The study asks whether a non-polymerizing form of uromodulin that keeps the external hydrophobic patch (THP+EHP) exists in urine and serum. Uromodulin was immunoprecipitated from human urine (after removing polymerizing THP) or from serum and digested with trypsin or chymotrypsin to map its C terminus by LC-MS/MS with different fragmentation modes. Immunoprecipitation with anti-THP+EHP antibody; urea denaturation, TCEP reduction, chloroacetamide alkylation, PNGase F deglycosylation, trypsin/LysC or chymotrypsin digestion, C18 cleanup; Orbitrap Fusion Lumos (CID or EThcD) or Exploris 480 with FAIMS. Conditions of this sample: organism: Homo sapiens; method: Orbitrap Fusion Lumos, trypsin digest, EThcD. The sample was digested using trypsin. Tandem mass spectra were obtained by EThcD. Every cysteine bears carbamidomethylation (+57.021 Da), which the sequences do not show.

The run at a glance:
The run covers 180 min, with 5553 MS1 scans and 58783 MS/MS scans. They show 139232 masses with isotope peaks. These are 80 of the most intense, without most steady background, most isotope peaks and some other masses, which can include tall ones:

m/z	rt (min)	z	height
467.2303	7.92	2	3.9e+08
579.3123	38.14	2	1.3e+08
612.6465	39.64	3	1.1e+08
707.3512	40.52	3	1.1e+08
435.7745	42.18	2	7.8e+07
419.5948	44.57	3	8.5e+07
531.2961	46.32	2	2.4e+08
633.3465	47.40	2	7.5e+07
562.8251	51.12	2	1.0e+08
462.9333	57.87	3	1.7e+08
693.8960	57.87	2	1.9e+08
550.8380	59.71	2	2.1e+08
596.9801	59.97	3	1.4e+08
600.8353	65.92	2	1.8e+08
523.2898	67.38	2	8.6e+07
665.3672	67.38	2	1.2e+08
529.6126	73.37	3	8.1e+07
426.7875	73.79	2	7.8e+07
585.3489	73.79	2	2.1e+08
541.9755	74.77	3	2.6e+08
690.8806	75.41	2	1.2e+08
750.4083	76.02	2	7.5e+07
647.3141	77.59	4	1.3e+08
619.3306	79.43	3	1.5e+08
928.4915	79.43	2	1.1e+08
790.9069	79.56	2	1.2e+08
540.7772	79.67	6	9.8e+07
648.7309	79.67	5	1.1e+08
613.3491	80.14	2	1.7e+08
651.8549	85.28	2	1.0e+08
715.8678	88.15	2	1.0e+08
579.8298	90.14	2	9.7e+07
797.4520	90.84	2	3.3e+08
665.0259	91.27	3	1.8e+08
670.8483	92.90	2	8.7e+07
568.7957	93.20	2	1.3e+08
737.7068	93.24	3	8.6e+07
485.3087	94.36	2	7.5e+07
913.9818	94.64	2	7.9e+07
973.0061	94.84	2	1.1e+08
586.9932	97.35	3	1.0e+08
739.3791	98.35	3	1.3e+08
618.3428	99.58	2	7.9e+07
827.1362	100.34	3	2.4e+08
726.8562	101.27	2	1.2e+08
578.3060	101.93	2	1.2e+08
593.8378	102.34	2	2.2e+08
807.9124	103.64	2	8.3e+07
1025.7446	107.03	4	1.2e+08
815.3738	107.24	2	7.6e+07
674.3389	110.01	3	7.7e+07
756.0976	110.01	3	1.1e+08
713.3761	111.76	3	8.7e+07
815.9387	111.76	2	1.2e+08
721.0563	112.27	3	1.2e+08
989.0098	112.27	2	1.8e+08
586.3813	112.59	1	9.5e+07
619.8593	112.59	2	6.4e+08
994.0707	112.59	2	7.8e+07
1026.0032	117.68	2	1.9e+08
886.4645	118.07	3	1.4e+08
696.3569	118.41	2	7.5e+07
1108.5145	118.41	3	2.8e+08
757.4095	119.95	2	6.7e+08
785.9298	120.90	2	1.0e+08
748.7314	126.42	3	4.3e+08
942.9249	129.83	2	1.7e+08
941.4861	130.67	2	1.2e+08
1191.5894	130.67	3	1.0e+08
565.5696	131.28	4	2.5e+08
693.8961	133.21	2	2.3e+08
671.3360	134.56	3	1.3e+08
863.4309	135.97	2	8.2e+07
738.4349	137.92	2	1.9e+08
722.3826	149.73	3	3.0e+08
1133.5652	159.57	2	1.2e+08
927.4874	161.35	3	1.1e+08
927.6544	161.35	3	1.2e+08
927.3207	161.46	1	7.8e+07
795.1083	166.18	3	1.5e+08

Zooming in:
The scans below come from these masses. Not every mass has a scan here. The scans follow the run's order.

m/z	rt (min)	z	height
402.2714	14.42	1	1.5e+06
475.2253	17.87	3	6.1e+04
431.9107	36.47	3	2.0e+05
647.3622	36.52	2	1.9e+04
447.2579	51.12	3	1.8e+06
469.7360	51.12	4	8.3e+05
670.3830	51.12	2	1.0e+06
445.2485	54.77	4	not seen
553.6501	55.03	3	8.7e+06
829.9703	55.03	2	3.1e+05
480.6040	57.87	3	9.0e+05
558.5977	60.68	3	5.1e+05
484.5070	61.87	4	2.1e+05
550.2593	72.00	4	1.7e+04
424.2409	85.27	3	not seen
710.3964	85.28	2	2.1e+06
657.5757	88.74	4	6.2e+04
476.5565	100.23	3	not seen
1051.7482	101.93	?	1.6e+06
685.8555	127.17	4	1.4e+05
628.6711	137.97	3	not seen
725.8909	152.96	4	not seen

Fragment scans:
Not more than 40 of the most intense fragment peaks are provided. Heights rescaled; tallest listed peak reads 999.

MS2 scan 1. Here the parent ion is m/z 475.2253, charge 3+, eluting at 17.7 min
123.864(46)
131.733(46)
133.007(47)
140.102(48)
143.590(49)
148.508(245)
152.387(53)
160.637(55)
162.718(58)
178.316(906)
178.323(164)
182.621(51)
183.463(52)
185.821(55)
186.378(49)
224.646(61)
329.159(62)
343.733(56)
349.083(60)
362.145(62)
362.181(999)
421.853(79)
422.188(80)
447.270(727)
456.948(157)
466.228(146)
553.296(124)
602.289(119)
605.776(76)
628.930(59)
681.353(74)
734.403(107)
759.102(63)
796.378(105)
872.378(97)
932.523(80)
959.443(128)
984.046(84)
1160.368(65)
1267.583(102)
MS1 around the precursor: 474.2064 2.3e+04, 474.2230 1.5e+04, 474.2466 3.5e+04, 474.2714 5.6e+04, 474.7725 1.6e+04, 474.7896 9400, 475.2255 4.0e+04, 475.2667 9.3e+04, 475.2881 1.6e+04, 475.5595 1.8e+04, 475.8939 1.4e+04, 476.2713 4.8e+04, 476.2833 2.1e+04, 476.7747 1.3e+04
Best hit: GYLDYDQKHER
Est. probability: 90%
Marked peaks: 466.228 = c4 | 553.296 = z4 | 602.289 = y9²⁺ | 681.353 = z5 | 796.378 = z6 | 872.378 = c7 | 959.443 = z7

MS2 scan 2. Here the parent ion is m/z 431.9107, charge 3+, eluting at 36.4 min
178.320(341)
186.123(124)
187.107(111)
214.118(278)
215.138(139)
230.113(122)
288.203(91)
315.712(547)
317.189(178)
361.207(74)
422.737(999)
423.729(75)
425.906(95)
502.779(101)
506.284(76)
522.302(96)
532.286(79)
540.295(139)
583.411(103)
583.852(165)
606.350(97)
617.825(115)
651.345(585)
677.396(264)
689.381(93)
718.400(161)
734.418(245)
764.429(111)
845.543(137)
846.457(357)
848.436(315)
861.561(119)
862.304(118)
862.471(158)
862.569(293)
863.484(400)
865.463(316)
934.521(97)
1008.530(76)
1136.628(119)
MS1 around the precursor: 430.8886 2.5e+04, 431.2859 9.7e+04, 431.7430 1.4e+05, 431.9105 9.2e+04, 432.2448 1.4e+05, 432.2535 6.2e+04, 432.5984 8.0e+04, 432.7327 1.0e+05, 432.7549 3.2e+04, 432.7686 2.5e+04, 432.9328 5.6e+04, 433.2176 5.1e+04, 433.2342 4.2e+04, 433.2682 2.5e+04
Best hit: LTEQVTATFKR
Est. probability: 90%
Marked peaks: 215.138 = b2 | 288.203 = z2+H | 361.207 = c3 | 425.906 = precursor-H2O³⁺ | 532.286 = z9²⁺ | 540.295 = y9²⁺ | 606.350 = z5 | 689.381 = c6 | 934.521 = z8 | 1008.530 = c9 | 1136.628 = c10

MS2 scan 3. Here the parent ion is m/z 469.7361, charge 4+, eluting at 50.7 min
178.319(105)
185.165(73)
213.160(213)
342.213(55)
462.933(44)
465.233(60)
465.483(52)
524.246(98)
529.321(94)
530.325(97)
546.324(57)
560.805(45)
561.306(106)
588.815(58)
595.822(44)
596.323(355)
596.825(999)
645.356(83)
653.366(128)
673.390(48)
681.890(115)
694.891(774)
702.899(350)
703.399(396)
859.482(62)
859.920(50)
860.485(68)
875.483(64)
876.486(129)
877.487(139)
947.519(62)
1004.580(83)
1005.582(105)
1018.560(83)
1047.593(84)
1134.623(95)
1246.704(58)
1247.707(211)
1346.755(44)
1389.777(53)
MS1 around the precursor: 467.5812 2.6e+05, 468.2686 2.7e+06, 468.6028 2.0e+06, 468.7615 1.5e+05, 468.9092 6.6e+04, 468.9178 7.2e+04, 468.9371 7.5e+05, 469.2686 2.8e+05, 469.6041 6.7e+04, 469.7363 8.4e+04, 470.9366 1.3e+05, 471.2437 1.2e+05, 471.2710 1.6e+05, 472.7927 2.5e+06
Best hit: TRTDELLATGETHEFR
Est. probability: 60%
Competing matches: something else - 40%
Marked peaks: 465.233 = precursor-H2O⁴⁺ | 465.483 = precursor-NH3⁴⁺ | 524.246 = y9²⁺ | 859.920 = c15²⁺ | 1018.560 = c9

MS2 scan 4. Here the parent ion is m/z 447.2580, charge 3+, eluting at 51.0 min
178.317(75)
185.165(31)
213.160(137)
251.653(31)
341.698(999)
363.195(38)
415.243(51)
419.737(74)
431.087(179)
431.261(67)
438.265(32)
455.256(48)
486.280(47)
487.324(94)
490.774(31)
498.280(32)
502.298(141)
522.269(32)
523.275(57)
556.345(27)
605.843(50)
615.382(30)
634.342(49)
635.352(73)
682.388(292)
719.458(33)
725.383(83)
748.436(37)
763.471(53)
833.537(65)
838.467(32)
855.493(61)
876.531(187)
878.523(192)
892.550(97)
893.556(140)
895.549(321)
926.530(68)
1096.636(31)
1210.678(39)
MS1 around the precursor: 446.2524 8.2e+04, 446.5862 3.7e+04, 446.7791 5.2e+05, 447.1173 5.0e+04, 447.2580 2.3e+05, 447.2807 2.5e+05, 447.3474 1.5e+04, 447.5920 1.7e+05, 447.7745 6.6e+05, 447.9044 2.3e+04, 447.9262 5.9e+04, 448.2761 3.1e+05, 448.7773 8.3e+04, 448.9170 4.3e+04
Best hit: KLPEADALAAVNK
Est. probability: 99%
Marked peaks: 251.653 = y5²⁺ | 363.195 = b7²⁺ | 415.243 = z4 | 419.737 = b8²⁺ | 431.261 = y4 | 455.256 = b9²⁺ | 486.280 = z5 | 490.774 = b10²⁺ | 502.298 = y5 | 556.345 = c5 | 605.843 = c12²⁺ | 615.382 = y6 | 725.383 = b7 | 838.467 = b8 | 855.493 = c8 | 926.530 = c9 | 1096.636 = c11 | 1210.678 = c12

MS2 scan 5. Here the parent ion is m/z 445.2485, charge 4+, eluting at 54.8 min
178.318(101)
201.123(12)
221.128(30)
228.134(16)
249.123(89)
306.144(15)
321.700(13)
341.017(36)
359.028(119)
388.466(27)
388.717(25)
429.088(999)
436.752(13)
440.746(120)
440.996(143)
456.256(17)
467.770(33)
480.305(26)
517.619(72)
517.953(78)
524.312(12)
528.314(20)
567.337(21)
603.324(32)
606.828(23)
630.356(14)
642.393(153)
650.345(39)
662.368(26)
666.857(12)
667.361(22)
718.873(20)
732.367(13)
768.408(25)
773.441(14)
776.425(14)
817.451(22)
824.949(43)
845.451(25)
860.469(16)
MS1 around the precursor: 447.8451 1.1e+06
Best hit: QVPNFELRPNSHVLK
Est. probability: 99%
Marked peaks: 228.134 = b2 | 388.466 = y13⁴⁺ | 388.717 = y13⁴⁺+i | 440.746 = precursor-H2O⁴⁺ | 440.996 = precursor-NH3⁴⁺ | 456.256 = c4 | 467.770 = z8²⁺ | 480.305 = z4 | 517.619 = y13³⁺ | 517.953 = y13³⁺+i | 524.312 = z9²⁺ | 567.337 = z5 | 603.324 = c5 | 606.828 = c10²⁺ | 650.345 = c11²⁺ | 662.368 = z11²⁺ | 718.873 = c12²⁺ | 732.367 = c6 | 768.408 = c13²⁺ | 817.451 = z14²⁺ | 824.949 = c14²⁺ | 845.451 = c7

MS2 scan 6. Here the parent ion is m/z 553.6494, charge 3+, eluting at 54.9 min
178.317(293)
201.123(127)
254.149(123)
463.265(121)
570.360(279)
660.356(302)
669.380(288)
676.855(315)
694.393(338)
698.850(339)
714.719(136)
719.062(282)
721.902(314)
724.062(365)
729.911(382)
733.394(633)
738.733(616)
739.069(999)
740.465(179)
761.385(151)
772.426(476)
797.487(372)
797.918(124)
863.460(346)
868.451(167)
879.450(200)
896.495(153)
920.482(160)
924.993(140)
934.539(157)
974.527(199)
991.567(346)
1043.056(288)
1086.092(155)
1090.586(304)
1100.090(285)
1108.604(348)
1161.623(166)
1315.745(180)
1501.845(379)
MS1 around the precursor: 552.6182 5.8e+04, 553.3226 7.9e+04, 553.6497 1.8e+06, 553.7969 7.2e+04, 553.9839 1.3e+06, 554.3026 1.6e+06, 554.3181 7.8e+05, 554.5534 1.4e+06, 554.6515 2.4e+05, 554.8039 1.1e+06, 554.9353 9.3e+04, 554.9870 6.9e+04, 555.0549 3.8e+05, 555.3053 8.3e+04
Best hit: VTAPLAAVGHGQPVSVR
Est. probability: 99%
Marked peaks: 201.123 = b2 | 254.149 = b3-H2O | 463.265 = y14³⁺ | 570.360 = c6 | 669.380 = z6 | 694.393 = y14²⁺ | 721.902 = z15²⁺ | 729.911 = y15²⁺ | 740.465 = c8 | 772.426 = z16²⁺ | 797.487 = c9 | 863.460 = z8 | 920.482 = z9 | 934.539 = c10 | 991.567 = c11 | 1090.586 = z11 | 1161.623 = z12 | 1315.745 = c14 | 1501.845 = c16

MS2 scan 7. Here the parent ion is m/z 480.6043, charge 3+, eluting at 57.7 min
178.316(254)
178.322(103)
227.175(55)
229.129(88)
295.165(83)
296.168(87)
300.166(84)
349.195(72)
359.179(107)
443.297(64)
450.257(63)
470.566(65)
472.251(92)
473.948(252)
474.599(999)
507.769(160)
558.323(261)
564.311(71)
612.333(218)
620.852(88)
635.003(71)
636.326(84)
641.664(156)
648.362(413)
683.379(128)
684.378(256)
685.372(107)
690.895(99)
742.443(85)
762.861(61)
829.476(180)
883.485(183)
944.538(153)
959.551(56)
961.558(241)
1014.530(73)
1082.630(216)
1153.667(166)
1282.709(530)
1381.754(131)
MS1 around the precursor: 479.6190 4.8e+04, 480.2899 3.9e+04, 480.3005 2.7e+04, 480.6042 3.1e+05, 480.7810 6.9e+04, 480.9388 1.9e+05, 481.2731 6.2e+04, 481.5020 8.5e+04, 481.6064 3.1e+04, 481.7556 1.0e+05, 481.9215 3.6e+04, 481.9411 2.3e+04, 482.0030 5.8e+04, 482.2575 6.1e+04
Best hit: QAILDAISRPAER
Est. probability: 99%
Marked peaks: 227.175 = internal-IL | 359.179 = z3 | 443.297 = c4 | 450.257 = y8²⁺ | 472.251 = y4 | 474.599 = precursor-H2O³⁺ | 507.769 = y9²⁺ | 558.323 = c5 | 564.311 = y10²⁺ | 612.333 = b6 | 620.852 = y11²⁺ | 648.362 = z12²⁺ | 742.443 = c7 | 829.476 = c8 | 883.485 = z8 | 1014.530 = y9 | 1082.630 = c10 | 1153.667 = c11 | 1282.709 = c12

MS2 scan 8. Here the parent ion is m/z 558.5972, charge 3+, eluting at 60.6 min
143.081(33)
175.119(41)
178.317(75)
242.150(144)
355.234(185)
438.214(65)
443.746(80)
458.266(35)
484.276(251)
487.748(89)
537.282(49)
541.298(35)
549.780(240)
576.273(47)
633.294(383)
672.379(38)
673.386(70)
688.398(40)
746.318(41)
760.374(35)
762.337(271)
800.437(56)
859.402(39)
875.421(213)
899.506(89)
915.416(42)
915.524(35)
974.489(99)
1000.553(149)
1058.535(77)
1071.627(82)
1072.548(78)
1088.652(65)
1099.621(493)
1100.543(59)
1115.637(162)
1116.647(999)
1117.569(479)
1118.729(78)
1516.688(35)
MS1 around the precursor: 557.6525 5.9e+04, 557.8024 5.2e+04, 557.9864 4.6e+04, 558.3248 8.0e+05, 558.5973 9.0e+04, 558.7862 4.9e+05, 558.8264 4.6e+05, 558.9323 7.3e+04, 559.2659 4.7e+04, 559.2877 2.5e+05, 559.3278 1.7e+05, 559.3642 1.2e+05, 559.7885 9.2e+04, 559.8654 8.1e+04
Best hit: MAQEHGMIEPFVER
Est. probability: 60%
Competing matches: something else - 40%
Marked peaks: 175.119 = y1 | 760.374 = z6 | 915.416 = c8 | 1516.688 = c13

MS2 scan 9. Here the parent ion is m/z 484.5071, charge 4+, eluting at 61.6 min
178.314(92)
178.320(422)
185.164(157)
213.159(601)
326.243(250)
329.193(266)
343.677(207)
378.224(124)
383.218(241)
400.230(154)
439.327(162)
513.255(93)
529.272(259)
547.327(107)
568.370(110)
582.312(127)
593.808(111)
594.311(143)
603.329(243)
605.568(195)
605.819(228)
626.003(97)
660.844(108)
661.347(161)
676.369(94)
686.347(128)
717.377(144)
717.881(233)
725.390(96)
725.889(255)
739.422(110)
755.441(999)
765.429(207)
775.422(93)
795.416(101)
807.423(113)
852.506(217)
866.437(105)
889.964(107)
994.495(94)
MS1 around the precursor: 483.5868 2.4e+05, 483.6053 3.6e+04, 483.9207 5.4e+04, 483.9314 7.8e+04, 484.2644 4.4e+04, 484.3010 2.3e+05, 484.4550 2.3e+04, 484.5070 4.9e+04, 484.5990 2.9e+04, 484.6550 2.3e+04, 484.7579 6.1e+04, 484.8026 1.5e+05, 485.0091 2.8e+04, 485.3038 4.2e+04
Best hit: SSRFELEQDTLGQIRR
Est. probability: 60%
Competing matches: something else - 40%
Marked peaks: 582.312 = z14³⁺ | 866.437 = c7 | 994.495 = c8

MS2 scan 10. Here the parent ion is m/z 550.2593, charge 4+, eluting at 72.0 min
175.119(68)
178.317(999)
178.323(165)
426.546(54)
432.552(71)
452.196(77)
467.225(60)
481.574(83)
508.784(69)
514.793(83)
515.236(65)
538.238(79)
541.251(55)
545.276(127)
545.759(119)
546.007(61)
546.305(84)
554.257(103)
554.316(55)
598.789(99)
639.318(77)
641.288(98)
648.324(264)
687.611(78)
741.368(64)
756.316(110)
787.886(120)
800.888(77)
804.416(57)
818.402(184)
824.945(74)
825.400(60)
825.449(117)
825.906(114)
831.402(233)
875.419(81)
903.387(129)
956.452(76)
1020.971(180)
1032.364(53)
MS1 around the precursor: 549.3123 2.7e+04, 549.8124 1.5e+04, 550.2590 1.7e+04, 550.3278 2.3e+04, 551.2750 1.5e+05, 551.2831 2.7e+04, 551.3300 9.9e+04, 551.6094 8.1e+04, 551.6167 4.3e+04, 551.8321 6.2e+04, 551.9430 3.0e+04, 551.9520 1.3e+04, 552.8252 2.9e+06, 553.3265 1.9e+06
Best hit: THYHGTLIDGTVFDSSYER
Est. probability: 90%
Marked peaks: 175.119 = y1 | 432.552 = b12³⁺ | 452.196 = y7²⁺ | 467.225 = y3 | 481.574 = b13³⁺ | 538.238 = z4 | 545.759 = precursor-H2O⁴⁺ | 546.007 = precursor-NH3⁴⁺ | 554.257 = y4 | 598.789 = b11²⁺ | 639.318 = b12-H2O²⁺ | 641.288 = y5 | 648.324 = b12²⁺ | 756.316 = y6 | 787.886 = c14²⁺ | 831.402 = c15²⁺ | 903.387 = y7 | 956.452 = c17²⁺ | 1020.971 = c18²⁺

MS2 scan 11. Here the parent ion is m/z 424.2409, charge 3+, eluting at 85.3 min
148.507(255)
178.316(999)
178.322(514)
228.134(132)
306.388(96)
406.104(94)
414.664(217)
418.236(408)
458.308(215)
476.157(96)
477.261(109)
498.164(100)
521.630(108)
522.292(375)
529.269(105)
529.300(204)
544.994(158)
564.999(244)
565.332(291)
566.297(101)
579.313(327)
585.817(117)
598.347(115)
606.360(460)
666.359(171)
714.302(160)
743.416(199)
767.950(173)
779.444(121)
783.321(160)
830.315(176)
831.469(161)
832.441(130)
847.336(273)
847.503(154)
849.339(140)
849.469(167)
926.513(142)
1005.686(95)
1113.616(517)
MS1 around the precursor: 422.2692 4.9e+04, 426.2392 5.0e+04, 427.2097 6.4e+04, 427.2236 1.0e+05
Best hit: INTFLHAWLR
Est. probability: 98%
Marked peaks: 228.134 = b2 | 418.236 = precursor-H2O³⁺ | 522.292 = y8²⁺ | 529.300 = z4 | 579.313 = y9²⁺ | 606.360 = c5 | 666.359 = z5 | 743.416 = c6 | 779.444 = z6 | 926.513 = z7 | 1113.616 = c9

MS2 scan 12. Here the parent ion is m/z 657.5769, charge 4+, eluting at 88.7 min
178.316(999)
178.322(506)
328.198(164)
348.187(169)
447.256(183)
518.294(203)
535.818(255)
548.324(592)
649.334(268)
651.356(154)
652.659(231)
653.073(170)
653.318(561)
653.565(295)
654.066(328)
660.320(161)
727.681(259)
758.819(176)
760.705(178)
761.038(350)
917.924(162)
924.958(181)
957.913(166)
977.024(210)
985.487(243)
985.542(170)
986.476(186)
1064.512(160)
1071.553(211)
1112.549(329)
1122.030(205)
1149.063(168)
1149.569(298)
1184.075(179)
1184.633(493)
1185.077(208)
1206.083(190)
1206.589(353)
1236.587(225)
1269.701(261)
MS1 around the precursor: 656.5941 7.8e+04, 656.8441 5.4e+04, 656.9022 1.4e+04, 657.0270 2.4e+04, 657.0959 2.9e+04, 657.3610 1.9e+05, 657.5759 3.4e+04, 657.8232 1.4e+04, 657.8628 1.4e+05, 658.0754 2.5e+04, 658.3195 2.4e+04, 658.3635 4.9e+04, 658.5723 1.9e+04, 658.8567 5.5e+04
Best hit: VLKKPMAEITEAEYDEMMAVNSK
Est. probability: 90%
Marked peaks: 348.187 = y3 | 447.256 = y4 | 518.294 = y5 | 649.334 = y6 | 653.073 = precursor-H2O⁴⁺ | 653.318 = precursor-NH3⁴⁺ | 653.565 = precursor-NH3⁴⁺+i | 660.320 = b17³⁺ | 727.681 = b19³⁺ | 758.819 = y13²⁺ | 760.705 = b20³⁺ | 761.038 = b20³⁺+i | 957.913 = z17²⁺ | 1149.063 = c20²⁺ | 1149.569 = c20²⁺+i | 1206.083 = c21²⁺ | 1206.589 = c21²⁺+i

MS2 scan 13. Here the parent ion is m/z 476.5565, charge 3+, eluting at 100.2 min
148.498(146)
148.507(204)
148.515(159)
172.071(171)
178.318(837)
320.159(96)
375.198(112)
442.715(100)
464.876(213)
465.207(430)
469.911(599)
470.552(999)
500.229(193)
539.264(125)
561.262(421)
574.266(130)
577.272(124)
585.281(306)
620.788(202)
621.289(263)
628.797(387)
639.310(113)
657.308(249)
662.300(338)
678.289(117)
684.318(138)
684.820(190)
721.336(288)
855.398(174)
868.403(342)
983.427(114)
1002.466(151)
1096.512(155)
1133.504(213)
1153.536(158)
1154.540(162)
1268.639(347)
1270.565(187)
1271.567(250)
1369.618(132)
Best hit: NGSGIDFFFMHR
Est. probability: 99%
Marked peaks: 172.071 = b2 | 442.715 = y6²⁺ | 470.552 = precursor-H2O³⁺ | 500.229 = y7²⁺ | 561.262 = c6 | 574.266 = z4 | 577.272 = z9²⁺ | 585.281 = y9²⁺ | 620.788 = z10²⁺ | 621.289 = z10²⁺+i | 628.797 = y10²⁺ | 657.308 = y11²⁺ | 721.336 = z5 | 855.398 = c8 | 868.403 = z6 | 983.427 = z7 | 1002.466 = c9 | 1096.512 = z8 | 1133.504 = c10 | 1153.536 = z9 | 1154.540 = z9+H | 1270.565 = c11 | 1271.567 = c11+i

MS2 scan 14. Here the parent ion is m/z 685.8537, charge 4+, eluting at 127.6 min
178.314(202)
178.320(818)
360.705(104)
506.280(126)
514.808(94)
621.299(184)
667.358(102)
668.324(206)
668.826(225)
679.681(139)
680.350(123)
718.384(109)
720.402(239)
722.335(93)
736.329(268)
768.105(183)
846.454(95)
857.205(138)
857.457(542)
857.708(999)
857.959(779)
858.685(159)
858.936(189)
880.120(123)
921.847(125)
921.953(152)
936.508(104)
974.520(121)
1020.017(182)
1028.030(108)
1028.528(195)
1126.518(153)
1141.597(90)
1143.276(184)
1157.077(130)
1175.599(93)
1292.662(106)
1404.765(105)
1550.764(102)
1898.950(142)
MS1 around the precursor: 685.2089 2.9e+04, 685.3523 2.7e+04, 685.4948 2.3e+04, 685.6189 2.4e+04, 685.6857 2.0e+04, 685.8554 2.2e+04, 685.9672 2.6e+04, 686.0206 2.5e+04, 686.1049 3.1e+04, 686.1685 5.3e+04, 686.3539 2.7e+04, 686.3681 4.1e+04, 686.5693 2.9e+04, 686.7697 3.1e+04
Best hit: unassigned

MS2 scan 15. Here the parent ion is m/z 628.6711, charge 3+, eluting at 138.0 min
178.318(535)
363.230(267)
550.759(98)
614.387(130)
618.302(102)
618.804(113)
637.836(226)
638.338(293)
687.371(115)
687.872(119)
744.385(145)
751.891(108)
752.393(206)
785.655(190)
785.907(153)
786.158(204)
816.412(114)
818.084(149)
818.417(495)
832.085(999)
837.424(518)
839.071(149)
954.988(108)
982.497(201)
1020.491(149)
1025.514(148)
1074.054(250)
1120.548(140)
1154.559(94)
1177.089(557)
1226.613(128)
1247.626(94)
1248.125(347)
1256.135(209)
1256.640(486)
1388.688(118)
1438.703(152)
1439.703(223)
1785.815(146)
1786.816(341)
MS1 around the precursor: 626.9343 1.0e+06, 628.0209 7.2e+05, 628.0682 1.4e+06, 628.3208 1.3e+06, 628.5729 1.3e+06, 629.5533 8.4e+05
Best hit: AVGMELCPELGITIPVGK
Est. probability: 30%
Competing matches: AVGMELCPELGLTIPVGK - 30%; something else - 40%
Marked peaks, taking the likeliest candidate: 614.387 = y6 | 1388.688 = c13

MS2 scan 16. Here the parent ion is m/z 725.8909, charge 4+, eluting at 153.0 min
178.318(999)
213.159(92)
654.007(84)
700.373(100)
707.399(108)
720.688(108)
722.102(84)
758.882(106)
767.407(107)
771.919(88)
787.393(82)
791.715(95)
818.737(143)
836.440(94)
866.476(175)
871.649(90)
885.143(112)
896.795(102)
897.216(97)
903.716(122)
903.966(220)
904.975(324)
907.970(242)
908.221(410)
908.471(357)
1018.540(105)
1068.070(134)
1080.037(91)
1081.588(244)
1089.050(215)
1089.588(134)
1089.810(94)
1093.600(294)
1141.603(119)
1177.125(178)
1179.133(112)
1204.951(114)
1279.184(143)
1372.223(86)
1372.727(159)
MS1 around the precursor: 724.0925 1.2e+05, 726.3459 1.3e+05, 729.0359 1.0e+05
Best hit: IVDFGAFVNILPGKDGLVHISM(ox)LSDAR
Est. probability: 90%
Marked peaks: 213.159 = b2 | 767.407 = c7 | 866.476 = c8 | 896.795 = y25³⁺ | 904.975 = z17²⁺ | 1018.540 = z19²⁺ | 1068.070 = z20²⁺ | 1093.600 = c10 | 1141.603 = z21²⁺ | 1177.125 = z22²⁺ | 1179.133 = c22²⁺ | 1279.184 = c24²⁺ | 1372.223 = c26²⁺ | 1372.727 = c26²⁺+i

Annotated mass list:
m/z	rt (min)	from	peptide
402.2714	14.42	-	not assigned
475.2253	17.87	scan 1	GYLDYDQKHER
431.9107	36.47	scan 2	LTEQVTATFKR
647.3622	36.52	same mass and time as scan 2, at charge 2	LTEQVTATFKR
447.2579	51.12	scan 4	KLPEADALAAVNK
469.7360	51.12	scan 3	TRTDELLATGETHEFR (uncertain)
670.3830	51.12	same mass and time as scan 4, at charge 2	KLPEADALAAVNK
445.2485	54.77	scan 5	QVPNFELRPNSHVLK
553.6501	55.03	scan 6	VTAPLAAVGHGQPVSVR
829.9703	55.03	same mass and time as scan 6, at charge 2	VTAPLAAVGHGQPVSVR
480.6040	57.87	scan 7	QAILDAISRPAER
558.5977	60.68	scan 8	MAQEHGMIEPFVER (uncertain)
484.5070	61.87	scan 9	SSRFELEQDTLGQIRR (uncertain)
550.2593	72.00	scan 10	THYHGTLIDGTVFDSSYER
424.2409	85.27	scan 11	INTFLHAWLR
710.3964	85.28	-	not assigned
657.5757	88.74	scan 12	VLKKPMAEITEAEYDEMMAVNSK
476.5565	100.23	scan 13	NGSGIDFFFMHR
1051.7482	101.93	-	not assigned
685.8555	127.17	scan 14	not assigned
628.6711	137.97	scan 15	AVGMELCPELGITIPVGK (only a guess)
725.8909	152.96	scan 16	IVDFGAFVNILPGKDGLVHISM(ox)LSDAR